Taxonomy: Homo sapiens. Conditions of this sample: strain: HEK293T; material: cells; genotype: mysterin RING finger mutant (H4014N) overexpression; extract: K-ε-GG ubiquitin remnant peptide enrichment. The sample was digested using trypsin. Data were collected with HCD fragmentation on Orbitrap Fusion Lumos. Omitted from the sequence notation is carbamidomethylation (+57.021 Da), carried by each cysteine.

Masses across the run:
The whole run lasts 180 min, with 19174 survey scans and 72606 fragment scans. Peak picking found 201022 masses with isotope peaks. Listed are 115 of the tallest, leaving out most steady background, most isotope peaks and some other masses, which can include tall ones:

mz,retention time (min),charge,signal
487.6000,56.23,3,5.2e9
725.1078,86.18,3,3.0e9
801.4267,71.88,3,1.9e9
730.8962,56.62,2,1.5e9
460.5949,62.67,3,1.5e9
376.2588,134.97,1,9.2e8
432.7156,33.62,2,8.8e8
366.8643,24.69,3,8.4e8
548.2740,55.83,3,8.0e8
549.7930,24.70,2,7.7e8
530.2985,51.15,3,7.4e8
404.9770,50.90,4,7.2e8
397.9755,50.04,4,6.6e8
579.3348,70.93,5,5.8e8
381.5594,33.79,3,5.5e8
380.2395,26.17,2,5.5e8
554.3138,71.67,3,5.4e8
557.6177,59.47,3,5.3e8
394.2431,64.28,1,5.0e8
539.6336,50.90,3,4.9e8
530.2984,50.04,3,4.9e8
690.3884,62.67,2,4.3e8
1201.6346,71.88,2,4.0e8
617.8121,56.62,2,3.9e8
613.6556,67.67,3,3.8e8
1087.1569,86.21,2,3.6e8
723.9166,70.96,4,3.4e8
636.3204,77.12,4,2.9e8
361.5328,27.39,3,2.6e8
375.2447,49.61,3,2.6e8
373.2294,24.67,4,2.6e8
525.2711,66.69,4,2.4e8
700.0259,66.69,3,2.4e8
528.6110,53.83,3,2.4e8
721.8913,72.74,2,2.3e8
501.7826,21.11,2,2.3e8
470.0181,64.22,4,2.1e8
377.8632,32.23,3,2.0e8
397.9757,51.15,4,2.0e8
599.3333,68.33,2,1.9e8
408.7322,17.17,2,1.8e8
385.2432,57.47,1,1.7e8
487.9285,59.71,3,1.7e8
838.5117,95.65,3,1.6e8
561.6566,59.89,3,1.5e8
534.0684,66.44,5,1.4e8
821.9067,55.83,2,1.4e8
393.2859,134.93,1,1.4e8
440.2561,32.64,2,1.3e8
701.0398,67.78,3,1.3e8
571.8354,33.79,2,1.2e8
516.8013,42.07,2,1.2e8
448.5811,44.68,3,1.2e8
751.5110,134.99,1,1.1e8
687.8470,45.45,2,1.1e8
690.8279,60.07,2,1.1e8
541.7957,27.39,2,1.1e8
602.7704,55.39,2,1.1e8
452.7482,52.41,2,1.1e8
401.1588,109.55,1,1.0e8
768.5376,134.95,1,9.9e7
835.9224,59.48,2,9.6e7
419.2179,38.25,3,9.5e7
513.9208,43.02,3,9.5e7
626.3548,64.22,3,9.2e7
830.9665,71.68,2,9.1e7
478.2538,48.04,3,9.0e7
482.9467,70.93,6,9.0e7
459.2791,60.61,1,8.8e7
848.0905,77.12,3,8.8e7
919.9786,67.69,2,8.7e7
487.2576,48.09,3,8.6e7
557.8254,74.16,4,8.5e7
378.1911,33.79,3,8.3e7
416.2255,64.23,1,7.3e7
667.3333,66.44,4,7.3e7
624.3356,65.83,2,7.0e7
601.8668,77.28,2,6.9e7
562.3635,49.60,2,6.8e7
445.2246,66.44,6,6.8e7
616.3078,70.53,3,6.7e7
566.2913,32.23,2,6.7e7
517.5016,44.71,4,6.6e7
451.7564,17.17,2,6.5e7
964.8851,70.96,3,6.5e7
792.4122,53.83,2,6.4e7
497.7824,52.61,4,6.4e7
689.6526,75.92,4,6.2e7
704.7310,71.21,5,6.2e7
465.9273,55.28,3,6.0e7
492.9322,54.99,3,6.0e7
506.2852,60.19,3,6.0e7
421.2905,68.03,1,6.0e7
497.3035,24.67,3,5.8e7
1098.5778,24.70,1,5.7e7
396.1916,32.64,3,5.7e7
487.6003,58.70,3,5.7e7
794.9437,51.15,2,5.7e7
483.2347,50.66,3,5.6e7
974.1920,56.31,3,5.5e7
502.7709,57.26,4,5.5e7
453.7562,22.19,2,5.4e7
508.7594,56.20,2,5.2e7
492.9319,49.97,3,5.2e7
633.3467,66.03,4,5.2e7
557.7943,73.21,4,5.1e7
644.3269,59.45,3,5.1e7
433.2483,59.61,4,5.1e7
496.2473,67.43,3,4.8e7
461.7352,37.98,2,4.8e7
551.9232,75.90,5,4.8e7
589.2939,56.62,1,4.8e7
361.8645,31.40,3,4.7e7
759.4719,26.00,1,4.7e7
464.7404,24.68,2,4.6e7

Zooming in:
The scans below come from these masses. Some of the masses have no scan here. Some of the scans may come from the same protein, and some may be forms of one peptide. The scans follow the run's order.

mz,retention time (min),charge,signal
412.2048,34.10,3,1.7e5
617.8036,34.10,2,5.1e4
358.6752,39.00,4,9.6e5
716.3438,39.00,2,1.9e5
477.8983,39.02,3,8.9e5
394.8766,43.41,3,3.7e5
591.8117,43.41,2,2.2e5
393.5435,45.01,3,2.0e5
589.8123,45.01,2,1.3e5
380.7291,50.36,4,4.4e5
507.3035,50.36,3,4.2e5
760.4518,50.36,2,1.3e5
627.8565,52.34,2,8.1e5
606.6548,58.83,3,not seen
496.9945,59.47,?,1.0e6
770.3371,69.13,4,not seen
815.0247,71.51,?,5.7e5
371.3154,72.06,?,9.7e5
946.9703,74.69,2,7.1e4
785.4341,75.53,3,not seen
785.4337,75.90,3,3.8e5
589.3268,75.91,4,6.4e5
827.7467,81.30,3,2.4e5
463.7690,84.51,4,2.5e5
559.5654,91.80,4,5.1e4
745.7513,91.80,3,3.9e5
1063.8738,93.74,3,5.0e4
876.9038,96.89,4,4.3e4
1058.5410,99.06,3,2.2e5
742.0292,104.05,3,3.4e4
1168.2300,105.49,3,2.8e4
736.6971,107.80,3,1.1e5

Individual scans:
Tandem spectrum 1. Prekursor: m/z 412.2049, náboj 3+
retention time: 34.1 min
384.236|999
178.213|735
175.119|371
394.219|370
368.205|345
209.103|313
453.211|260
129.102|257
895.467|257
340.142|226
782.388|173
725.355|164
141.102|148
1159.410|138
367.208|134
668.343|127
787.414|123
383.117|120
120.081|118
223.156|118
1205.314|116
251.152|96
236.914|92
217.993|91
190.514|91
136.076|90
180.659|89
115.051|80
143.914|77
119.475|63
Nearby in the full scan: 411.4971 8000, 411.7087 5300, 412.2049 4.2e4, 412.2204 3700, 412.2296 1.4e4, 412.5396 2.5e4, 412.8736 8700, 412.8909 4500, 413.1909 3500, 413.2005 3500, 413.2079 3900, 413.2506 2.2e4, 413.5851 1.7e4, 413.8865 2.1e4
Peptide call: MAHISK(gg)YDR
Conf.: 90%
Source protein: DNA mismatch repair protein Msh6 (MSH6, P52701)
Peaks accounted for:
* 136.076 = imm(Y)
* 175.119 = y1
* 340.142 = b3
* 453.211 = y3
* 782.388 = b6
* 895.467 = y6

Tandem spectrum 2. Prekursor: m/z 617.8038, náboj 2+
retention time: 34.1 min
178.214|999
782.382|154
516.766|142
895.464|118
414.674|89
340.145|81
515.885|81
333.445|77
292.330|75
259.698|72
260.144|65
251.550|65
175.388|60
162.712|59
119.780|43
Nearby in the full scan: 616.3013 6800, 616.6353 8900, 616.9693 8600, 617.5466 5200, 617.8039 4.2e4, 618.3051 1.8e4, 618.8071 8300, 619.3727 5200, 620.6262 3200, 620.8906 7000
The same neutral mass as scan 1, in a different charge state and at about the same time. Recurring here: scan 1's b3, b6 and y6.
Peptide call: MAHISK(gg)YDR
Conf.: 90%
Source protein: DNA mismatch repair protein Msh6 (MSH6, P52701)
Peaks accounted for:
* 340.145 = b3
* 516.766 = y7^2
* 782.382 = b6
* 895.464 = y6

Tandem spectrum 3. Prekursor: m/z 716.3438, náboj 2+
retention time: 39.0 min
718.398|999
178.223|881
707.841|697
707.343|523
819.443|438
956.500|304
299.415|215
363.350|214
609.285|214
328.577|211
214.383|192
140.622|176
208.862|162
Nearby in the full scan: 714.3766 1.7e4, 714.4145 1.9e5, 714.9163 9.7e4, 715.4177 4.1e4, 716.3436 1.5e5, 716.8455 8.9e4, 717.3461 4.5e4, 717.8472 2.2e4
Peptide call: VDTCHTPFGK(gg)R
Conf.: 90%
Source protein: DNA mismatch repair protein Msh6 (MSH6, P52701)
Peaks accounted for:
* 609.285 = y9^2
* 707.343 = p-H2O^2
* 707.841 = p-NH3^2
* 718.398 = y5
* 819.443 = y6
* 956.500 = y7

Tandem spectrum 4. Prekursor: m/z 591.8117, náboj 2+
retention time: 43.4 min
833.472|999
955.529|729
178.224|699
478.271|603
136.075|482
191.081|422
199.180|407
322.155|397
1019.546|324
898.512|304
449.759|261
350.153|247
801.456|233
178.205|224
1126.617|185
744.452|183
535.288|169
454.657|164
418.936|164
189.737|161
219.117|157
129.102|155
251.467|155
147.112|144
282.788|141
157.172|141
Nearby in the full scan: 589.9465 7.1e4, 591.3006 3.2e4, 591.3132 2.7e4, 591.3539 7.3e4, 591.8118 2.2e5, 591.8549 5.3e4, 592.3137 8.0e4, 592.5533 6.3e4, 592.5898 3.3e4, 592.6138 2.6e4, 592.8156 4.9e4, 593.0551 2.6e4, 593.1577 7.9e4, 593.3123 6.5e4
Peptide call: YWTK(gg)TIEK
Conf.: 90%
Source protein: DNA mismatch repair protein Msh6 (MSH6, P52701)
Peaks accounted for:
* 129.102 = y1-H2O
* 136.075 = imm(Y)
* 147.112 = y1
* 322.155 = a2
* 350.153 = b2
* 833.472 = y6
* 1019.546 = y7

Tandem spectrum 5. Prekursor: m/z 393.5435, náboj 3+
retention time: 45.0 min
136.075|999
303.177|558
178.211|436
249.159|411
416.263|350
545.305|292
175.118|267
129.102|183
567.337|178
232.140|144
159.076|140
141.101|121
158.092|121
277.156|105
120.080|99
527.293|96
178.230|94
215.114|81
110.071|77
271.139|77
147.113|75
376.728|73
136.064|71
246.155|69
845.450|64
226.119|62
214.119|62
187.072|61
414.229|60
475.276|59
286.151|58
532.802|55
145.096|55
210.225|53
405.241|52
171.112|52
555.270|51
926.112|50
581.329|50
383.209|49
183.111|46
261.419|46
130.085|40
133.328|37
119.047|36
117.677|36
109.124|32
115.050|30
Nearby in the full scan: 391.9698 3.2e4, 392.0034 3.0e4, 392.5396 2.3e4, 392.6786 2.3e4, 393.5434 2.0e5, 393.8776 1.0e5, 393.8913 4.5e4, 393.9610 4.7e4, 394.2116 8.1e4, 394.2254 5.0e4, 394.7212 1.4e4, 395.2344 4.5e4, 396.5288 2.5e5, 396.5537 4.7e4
Peptide call: YLDK(gg)ELAGR
Conf.: 99%
Source protein: Golgi-associated PDZ and coiled-coil motif-containing protein (GOPC, Q9HD26)
Peaks accounted for:
* 136.075 = imm(Y)
* 158.092 = y1-NH3
* 175.118 = y1
* 215.114 = y2-NH3
* 232.140 = y2
* 249.159 = a2
* 277.156 = b2
* 286.151 = y3-NH3
* 303.177 = y3
* 416.263 = y4
* 527.293 = y5-H2O
* 545.305 = y5

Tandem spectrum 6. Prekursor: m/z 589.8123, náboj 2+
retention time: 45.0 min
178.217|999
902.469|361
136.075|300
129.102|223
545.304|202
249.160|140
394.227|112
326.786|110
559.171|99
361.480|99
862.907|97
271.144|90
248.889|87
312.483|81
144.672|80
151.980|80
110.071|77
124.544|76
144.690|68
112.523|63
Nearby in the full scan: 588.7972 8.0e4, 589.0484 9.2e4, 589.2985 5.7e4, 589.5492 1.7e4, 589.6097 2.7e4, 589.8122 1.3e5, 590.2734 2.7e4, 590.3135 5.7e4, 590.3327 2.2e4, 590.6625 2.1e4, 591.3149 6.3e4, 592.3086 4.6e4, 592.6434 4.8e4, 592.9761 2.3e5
Peptide call: YLDK(gg)ELAGR
Conf.: 90%
Source protein: Golgi-associated PDZ and coiled-coil motif-containing protein (GOPC, Q9HD26)
Peaks accounted for:
* 136.075 = imm(Y)
* 249.160 = a2
* 394.227 = y6^2
* 545.304 = y5
* 902.469 = y7

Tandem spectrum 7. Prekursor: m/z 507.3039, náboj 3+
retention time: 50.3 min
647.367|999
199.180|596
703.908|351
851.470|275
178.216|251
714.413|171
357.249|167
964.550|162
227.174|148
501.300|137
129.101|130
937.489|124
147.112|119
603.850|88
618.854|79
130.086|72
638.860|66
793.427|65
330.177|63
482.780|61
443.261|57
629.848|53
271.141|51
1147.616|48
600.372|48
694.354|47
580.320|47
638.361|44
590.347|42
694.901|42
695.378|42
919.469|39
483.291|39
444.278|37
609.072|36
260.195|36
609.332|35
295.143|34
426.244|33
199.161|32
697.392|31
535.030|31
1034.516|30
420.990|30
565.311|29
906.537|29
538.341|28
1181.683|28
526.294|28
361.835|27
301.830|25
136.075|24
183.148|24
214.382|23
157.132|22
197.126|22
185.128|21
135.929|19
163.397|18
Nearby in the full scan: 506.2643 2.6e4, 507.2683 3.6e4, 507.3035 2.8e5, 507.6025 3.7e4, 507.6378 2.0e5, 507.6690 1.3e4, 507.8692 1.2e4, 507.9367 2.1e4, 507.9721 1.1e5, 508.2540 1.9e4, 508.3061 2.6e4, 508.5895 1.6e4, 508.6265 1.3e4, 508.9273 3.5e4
Peptide call: LLSK(gg)IHNVGSPLK
Conf.: 99%
Source protein: DNA mismatch repair protein Msh6 (MSH6, P52701)
Peaks accounted for:
* 129.101 = y1-H2O
* 130.086 = y1-NH3
* 147.112 = y1
* 199.180 = a2
* 227.174 = b2
* 260.195 = y2
* 271.141 = internal NVG
* 330.177 = internal SK(gg)
* 357.249 = y3
* 426.244 = y8^2
* 443.261 = internal LSK(gg)
* 444.278 = y4
* 482.780 = y9^2
* 483.291 = y5-H2O
* 501.300 = y5
* 580.320 = internal SK(gg)IH
* 600.372 = y6
* 603.850 = y10^2
* 638.361 = y11-H2O^2
* 638.860 = y11-NH3^2
* 647.367 = y11^2
* 694.901 = y12-H2O^2
* 697.392 = y7-NH3
* 703.908 = y12^2
* 714.413 = y7
* 851.470 = y8
* 964.550 = y9

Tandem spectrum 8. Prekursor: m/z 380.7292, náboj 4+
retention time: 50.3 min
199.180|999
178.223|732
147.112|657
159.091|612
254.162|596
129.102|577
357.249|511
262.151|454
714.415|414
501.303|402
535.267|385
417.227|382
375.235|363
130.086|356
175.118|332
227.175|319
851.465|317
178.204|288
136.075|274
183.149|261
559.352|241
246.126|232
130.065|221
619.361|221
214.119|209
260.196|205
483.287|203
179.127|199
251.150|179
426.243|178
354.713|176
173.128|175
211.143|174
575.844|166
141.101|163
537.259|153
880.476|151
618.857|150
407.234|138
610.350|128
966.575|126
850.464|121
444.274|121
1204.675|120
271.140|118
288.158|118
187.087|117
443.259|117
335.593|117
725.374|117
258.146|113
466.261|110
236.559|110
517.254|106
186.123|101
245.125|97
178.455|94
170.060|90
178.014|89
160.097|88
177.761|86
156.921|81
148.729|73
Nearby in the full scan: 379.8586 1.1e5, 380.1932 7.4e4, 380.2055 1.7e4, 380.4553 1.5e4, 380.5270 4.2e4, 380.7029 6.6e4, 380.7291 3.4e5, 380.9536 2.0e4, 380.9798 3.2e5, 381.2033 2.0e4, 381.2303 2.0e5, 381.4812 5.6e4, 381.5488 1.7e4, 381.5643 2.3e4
Same neutral mass as scan 7, in a different charge state and at about the same time. The peaks in common include that scan's y1, y2, y3, y4, y5, y7, y8 and y8^2.
Peptide call: LLSK(gg)IHNVGSPLK
Conf.: 99%
Source protein: DNA mismatch repair protein Msh6 (MSH6, P52701)
Peaks accounted for:
* 129.102 = y1-H2O
* 130.086 = y1-NH3
* 147.112 = y1
* 179.127 = y3^2
* 199.180 = a2
* 227.175 = b2
* 251.150 = y5^2
* 260.196 = y2
* 271.140 = internal NVG
* 357.249 = y3
* 417.227 = y8-H2O^2
* 426.243 = y8^2
* 443.259 = internal LSK(gg)
* 444.274 = y4
* 483.287 = y5-H2O
* 501.303 = y5
* 714.415 = y7
* 851.465 = y8

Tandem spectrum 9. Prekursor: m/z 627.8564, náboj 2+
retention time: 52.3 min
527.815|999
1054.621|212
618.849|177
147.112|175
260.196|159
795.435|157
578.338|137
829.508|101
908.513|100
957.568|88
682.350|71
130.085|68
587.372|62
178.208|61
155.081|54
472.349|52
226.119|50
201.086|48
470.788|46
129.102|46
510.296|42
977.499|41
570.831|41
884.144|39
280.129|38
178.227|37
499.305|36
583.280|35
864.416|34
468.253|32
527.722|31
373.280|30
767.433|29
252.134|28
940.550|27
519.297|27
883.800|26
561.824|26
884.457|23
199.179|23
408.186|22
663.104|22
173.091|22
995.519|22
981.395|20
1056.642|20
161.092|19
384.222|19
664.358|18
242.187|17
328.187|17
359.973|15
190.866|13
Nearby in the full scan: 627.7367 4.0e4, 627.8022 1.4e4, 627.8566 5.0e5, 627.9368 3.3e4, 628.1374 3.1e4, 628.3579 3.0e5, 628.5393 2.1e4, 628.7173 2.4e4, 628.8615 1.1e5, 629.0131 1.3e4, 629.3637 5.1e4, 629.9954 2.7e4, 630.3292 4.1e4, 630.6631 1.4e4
Peptide call: (ac)-GTPQK(gg)DVIIK
Conf.: 99%
Source protein: Geranylgeranyl transferase type-2 subunit beta (RABGGTB, P53611)
Peaks accounted for:
* 129.102 = y1-H2O
* 130.085 = y1-NH3
* 147.112 = y1
* 173.091 = a2
* 201.086 = b2
* 226.119 = internal PQ
* 242.187 = y2-H2O
* 260.196 = y2
* 280.129 = b3-H2O
* 328.187 = internal DVI
* 373.280 = y3
* 408.186 = b4-H2O
* 468.253 = internal PQK(gg)
* 472.349 = y4
* 519.297 = y8-NH3^2
* 527.815 = y8^2
* 578.338 = y9^2
* 583.280 = internal PQK(gg)D
* 587.372 = y5
* 618.849 = p-H2O^2
* 682.350 = internal PQK(gg)DV
* 795.435 = internal PQK(gg)DVI
* 829.508 = y6
* 864.416 = b7-H2O
* 940.550 = y7-NH3
* 957.568 = y7
* 977.499 = b8-H2O
* 995.519 = b8
* 1054.621 = y8

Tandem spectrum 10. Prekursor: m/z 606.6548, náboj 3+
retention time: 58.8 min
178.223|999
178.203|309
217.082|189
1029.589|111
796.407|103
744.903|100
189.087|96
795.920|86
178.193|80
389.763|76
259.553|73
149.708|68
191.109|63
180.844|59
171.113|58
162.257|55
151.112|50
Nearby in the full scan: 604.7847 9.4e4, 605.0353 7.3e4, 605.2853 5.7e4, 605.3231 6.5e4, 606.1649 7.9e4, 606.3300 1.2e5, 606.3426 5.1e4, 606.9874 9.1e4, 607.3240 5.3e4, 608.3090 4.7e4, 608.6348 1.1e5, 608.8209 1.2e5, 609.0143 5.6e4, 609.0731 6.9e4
Peptide call: SELTETQAEK(gg)VVLEK
Conf.: 40%
Could also be: SELTETQAEKVVLEK(gg) (15%)
Source protein: Golgi-associated PDZ and coiled-coil motif-containing protein (GOPC, Q9HD26), if the peptide is right
Fragments explained for the first candidate:
* 189.087 = a2
* 217.082 = b2
* 744.903 = y12^2
* 1029.589 = y8

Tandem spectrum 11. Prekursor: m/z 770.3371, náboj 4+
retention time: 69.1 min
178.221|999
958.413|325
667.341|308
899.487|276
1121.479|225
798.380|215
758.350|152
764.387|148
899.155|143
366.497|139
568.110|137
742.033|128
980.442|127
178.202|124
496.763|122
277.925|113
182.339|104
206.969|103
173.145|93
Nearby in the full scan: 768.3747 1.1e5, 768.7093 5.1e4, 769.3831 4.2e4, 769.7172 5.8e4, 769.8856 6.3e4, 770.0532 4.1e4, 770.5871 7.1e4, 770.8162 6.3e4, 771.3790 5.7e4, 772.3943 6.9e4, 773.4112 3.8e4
Peptide call: HADYIASYGSK(gg)KDDYEYCMSEYLR
Conf.: 30%
Could also be: HADYIASYGSKK(gg)DDYEYCMSEYLR (30%)
Source protein: Geranylgeranyl transferase type-2 subunit beta (RABGGTB, P53611), if the peptide is right
Fragments explained for the first candidate:
* 667.341 = y5
* 758.350 = b7
* 798.380 = y6
* 958.413 = y7
* 1121.479 = y8

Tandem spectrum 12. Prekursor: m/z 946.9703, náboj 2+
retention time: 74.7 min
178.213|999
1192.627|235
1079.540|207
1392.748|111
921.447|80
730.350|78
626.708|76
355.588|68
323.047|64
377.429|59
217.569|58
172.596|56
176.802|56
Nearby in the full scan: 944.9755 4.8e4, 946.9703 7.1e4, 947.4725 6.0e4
Peptide call: ENEQSLLEYLEK(gg)QR
Conf.: 60%
Source protein: DNA mismatch repair protein Msh6 (MSH6, P52701), if the peptide is right
Peaks accounted for:
* 1079.540 = y7
* 1192.627 = y8
* 1392.748 = y10

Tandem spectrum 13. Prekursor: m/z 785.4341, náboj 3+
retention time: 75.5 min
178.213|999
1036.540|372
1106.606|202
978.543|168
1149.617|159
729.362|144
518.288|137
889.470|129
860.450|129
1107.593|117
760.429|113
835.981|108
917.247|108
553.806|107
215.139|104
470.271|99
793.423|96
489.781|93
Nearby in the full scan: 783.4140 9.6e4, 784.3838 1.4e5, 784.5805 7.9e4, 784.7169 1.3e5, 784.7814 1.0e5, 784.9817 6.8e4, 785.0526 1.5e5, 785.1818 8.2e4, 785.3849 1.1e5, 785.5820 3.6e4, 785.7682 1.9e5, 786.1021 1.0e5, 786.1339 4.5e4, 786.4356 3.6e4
Peptide call: TLVAHYPPVQVLFEK(gg)GNLSK
Conf.: 90%
Source protein: DNA mismatch repair protein Msh6 (MSH6, P52701)
Peaks accounted for:
* 215.139 = b2
* 489.781 = b9^2
* 518.288 = y5
* 553.806 = b10^2
* 760.429 = y6
* 889.470 = y7
* 978.543 = b9
* 1036.540 = y8
* 1106.606 = b10
* 1149.617 = y9

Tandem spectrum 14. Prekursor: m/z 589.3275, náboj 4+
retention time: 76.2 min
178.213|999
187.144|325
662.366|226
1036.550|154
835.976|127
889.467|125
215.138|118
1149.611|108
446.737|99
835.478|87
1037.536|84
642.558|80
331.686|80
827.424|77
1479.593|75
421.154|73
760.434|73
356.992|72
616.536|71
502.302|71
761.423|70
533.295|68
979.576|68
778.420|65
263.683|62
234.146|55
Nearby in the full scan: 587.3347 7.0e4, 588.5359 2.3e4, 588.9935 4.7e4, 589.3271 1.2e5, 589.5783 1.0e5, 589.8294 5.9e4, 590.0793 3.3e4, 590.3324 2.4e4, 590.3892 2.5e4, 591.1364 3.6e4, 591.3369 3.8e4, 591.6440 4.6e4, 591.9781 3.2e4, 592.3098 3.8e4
The same neutral mass as scan 13, in a different charge state. Recurring here: scan 13's b2, y6, y7, y8 and y9.
Peptide call: TLVAHYPPVQVLFEK(gg)GNLSK
Conf.: 90%
Source protein: DNA mismatch repair protein Msh6 (MSH6, P52701)
Peaks accounted for:
* 187.144 = a2
* 215.138 = b2
* 234.146 = y2
* 760.434 = y6
* 778.420 = y13-NH3^2
* 835.478 = y14^2
* 835.976 = y14^2+i
* 889.467 = y7
* 1036.550 = y8
* 1149.611 = y9

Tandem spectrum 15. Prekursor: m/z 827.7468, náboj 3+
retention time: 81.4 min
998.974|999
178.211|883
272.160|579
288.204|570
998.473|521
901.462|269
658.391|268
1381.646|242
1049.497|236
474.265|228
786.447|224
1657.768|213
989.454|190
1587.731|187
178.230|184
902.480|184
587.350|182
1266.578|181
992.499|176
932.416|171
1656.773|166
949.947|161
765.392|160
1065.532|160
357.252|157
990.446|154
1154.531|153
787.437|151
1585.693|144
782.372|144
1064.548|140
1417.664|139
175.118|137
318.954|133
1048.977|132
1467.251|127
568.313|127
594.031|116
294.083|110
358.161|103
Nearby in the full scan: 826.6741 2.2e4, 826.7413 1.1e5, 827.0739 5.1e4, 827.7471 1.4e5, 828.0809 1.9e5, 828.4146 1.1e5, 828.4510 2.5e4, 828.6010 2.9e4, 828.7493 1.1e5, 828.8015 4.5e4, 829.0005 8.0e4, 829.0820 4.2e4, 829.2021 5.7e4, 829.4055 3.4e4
Peptide call: TGLITPK(gg)AGFDSDYDQALADIR
Conf.: 99%
Source protein: DNA mismatch repair protein Msh6 (MSH6, P52701)
Peaks accounted for:
* 175.118 = y1
* 272.160 = b3
* 288.204 = y2
* 474.265 = y4
* 587.350 = y5
* 658.391 = y6
* 782.372 = b14-NH3^2
* 786.447 = y7
* 901.462 = y8
* 949.947 = y16^2
* 989.454 = y17-H2O^2
* 998.473 = y17^2
* 998.974 = y17^2+i
* 1048.977 = y18^2
* 1064.548 = y9
* 1266.578 = y11
* 1381.646 = y12
* 1585.693 = y14
* 1656.773 = y15
* 1657.768 = y15+i

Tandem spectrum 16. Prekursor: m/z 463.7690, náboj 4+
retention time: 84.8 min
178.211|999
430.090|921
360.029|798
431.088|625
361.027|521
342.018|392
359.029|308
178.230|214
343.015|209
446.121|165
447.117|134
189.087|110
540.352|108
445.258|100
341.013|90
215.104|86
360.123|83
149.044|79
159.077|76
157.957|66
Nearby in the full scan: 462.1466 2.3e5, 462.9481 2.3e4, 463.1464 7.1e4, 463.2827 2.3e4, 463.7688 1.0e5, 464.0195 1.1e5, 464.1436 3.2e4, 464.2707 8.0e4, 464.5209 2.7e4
Peptide call: STVDAEAVHK(gg)LLTLIK
Conf.: 50%
Could also be: STVDAEAVHKLLTLIK(gg) (10%)
Source protein: DNA mismatch repair protein Msh6 (MSH6, P52701), if the peptide is right
Fragments explained for the first candidate:
* 189.087 = b2
* 540.352 = y8^2

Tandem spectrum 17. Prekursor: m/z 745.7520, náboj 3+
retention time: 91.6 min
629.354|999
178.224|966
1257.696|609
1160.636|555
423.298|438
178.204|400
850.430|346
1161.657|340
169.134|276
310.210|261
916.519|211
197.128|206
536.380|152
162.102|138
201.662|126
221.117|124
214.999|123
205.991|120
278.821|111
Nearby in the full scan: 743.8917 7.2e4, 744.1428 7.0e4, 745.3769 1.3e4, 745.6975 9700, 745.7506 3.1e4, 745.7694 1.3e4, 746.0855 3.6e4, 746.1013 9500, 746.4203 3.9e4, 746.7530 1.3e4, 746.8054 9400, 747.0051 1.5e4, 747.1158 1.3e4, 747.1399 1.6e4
Peptide call: PVILLPEDTPPFLELK(gg)GSR
Conf.: 90%
Source protein: DNA mismatch repair protein Msh6 (MSH6, P52701)
Peaks accounted for:
* 169.134 = a2
* 197.128 = b2
* 310.210 = b3
* 423.298 = b4
* 536.380 = b5
* 629.354 = y10^2
* 850.430 = y14^2
* 916.519 = y7
* 1160.636 = y9
* 1257.696 = y10

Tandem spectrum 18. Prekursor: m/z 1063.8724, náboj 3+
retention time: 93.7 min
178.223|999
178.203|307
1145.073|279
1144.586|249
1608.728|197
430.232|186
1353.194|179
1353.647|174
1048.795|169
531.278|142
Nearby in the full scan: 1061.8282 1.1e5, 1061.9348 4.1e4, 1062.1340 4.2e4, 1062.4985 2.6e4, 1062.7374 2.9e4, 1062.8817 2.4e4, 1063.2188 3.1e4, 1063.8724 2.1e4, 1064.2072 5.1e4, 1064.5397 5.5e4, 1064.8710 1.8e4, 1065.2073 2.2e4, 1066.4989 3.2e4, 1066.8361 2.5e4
Peptide call: LSDGIGVM(ox)LPQVLK(gg)GMTSESDSIGLTPGEK
Conf.: 60%
Source protein: DNA mismatch repair protein Msh6 (MSH6, P52701), if the peptide is right
Peaks accounted for:
* 430.232 = y4
* 531.278 = y5
* 1144.586 = y21^2
* 1145.073 = b21^2
* 1608.728 = y16

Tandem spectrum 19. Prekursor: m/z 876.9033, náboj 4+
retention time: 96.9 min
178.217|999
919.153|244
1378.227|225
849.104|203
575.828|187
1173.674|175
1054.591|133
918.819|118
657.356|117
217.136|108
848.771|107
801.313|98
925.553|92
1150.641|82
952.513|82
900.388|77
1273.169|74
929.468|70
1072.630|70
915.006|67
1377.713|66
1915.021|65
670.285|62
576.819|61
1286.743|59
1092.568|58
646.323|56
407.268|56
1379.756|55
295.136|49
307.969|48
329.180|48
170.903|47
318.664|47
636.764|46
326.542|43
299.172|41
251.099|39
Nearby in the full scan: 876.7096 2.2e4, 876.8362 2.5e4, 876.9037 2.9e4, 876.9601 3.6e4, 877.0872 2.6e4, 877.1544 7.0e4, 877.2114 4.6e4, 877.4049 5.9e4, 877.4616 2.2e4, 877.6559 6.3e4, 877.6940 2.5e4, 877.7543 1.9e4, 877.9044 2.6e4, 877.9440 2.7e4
Peptide call: LGHMACMVENECEDPSQETITFLYK(gg)FIK
Conf.: 90%
Source protein: DNA mismatch repair protein Msh6 (MSH6, P52701)
Peaks accounted for:
* 217.136 = y4^3
* 407.268 = y3
* 636.764 = b11^2
* 670.285 = b6
* 801.313 = b7
* 900.388 = b8
* 915.006 = y14^2
* 925.553 = y6
* 1072.630 = y7
* 1173.674 = y8
* 1286.743 = y9

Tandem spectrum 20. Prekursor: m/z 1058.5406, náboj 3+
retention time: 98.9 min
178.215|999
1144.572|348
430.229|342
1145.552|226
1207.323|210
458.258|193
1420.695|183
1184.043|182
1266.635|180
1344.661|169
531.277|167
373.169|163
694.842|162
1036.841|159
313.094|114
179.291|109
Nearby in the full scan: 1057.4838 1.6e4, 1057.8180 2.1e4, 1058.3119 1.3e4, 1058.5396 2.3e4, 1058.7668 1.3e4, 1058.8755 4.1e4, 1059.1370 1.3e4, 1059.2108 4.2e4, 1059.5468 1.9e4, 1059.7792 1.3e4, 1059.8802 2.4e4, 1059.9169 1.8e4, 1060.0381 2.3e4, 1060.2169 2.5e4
Peptide call: LSDGIGVMLPQVLK(gg)GMTSESDSIGLTPGEK
Conf.: 60%
Source protein: DNA mismatch repair protein Msh6 (MSH6, P52701), if the peptide is right
Peaks accounted for:
* 373.169 = b4
* 430.229 = y4
* 531.277 = y5
* 1144.572 = y21^2
* 1266.635 = y23^2

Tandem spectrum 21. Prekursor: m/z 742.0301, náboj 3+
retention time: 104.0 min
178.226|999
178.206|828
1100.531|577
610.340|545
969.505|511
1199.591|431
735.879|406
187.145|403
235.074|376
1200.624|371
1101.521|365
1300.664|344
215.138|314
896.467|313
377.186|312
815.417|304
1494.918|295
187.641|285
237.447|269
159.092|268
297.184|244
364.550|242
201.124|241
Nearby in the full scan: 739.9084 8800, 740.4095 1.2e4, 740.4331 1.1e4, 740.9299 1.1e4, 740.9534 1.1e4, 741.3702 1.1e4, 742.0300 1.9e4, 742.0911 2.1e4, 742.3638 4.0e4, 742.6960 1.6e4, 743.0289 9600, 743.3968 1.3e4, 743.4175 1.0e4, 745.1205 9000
Peptide call: M(ox)SGIYWGLTVMDLMGQLHR
Conf.: 90%
Source protein: Geranylgeranyl transferase type-2 subunit beta (RABGGTB, P53611)
Peaks accounted for:
* 159.092 = imm(W)
* 235.074 = b2
* 610.340 = y5
* 735.879 = y13^2
* 1100.531 = y9
* 1199.591 = y10

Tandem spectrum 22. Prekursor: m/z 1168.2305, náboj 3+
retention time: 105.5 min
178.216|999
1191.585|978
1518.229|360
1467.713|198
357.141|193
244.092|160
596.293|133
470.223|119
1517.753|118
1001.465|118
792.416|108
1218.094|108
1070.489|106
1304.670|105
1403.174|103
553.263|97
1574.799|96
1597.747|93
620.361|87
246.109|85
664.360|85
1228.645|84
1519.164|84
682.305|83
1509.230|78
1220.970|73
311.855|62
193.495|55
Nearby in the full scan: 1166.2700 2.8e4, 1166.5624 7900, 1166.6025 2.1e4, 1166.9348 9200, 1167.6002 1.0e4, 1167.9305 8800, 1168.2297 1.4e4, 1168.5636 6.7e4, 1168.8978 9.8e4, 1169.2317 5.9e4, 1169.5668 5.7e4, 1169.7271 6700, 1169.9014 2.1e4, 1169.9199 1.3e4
Peptide call: K(gg)CLIDQELLSMANFEEYIPLDSDTVSTTR
Conf.: 60%
Source protein: DNA mismatch repair protein Msh6 (MSH6, P52701), if the peptide is right
Peaks accounted for:
* 596.293 = y11^2
* 664.360 = y6
* 1001.465 = b7
* 1191.585 = y11
* 1304.670 = y12
* 1467.713 = y13

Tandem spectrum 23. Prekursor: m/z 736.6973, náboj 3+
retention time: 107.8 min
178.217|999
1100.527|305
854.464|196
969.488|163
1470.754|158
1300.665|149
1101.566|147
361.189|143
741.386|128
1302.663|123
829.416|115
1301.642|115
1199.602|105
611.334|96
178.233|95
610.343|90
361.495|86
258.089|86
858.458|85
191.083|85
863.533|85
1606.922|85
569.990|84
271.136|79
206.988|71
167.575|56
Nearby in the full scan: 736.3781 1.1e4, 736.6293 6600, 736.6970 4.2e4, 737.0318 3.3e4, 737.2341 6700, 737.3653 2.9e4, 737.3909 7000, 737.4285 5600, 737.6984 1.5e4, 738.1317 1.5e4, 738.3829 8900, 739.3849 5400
Against scan 21, this peptide measures about 16.00 Da lighter. Recurring here: that scan's y5, y9 and y10.
Peptide call: MSGIYWGLTVMDLMGQLHR
Conf.: 90%
Source protein: Geranylgeranyl transferase type-2 subunit beta (RABGGTB, P53611)
Peaks accounted for:
* 191.083 = a2
* 258.089 = b3-H2O
* 610.343 = y5
* 741.386 = y6
* 854.464 = y7
* 969.488 = y8
* 1100.527 = y9
* 1199.602 = y10
* 1300.665 = y11
* 1470.754 = y13

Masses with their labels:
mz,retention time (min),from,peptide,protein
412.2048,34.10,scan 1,MAHISK(gg)YDR,MSH6
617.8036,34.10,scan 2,MAHISK(gg)YDR,MSH6
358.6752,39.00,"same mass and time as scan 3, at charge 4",VDTCHTPFGK(gg)R,MSH6
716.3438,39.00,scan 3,VDTCHTPFGK(gg)R,MSH6
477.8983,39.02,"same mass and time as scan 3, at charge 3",VDTCHTPFGK(gg)R,MSH6
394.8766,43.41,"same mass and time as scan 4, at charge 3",YWTK(gg)TIEK,MSH6
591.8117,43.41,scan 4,YWTK(gg)TIEK,MSH6
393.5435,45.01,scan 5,YLDK(gg)ELAGR,GOPC
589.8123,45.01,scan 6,YLDK(gg)ELAGR,GOPC
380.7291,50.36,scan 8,LLSK(gg)IHNVGSPLK,MSH6
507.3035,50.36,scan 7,LLSK(gg)IHNVGSPLK,MSH6
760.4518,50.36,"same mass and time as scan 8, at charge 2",LLSK(gg)IHNVGSPLK,MSH6
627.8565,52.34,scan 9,(ac)-GTPQK(gg)DVIIK,RABGGTB
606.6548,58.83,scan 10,SELTETQAEK(gg)VVLEK (only a guess),"GOPC, if the peptide is right"
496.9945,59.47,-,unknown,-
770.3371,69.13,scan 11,HADYIASYGSK(gg)KDDYEYCMSEYLR (only a guess),"RABGGTB, if the peptide is right"
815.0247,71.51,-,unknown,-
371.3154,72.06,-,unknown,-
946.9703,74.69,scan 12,ENEQSLLEYLEK(gg)QR (uncertain),"MSH6, if the peptide is right"
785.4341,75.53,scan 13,TLVAHYPPVQVLFEK(gg)GNLSK,MSH6
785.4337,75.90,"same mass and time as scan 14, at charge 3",TLVAHYPPVQVLFEK(gg)GNLSK,MSH6
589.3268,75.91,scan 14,TLVAHYPPVQVLFEK(gg)GNLSK,MSH6
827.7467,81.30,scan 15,TGLITPK(gg)AGFDSDYDQALADIR,MSH6
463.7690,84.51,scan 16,STVDAEAVHK(gg)LLTLIK (only a guess),"MSH6, if the peptide is right"
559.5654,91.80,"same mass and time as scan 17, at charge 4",PVILLPEDTPPFLELK(gg)GSR,MSH6
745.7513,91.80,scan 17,PVILLPEDTPPFLELK(gg)GSR,MSH6
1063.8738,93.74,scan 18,LSDGIGVM(ox)LPQVLK(gg)GMTSESDSIGLTPGEK (uncertain),"MSH6, if the peptide is right"
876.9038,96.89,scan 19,LGHMACMVENECEDPSQETITFLYK(gg)FIK,MSH6
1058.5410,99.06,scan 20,LSDGIGVMLPQVLK(gg)GMTSESDSIGLTPGEK (uncertain),"MSH6, if the peptide is right"
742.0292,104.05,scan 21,M(ox)SGIYWGLTVMDLMGQLHR,RABGGTB
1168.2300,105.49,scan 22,K(gg)CLIDQELLSMANFEEYIPLDSDTVSTTR (uncertain),"MSH6, if the peptide is right"
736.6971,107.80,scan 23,MSGIYWGLTVMDLMGQLHR,RABGGTB

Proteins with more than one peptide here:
- Scans 1, 2, 3, 4, 7, 8, 13, 14, 15, 17 and 19: 8 peptides of DNA mismatch repair protein Msh6 (MSH6, P52701). These scans cover residues 499-507, 584-603, 762-772, 821-833, 924-945, 1006-1013, 1077-1095 and 1264-1291 of its 1360 residues. Scans 12, 16, 18, 20 and 22 may belong here too.
- Scans 9, 21 and 23: 2 peptides of Geranylgeranyl transferase type-2 subunit beta (RABGGTB, P53611). These scans cover residues 2-11 and 47-65 of its 331 residues. Scan 11 may belong here too.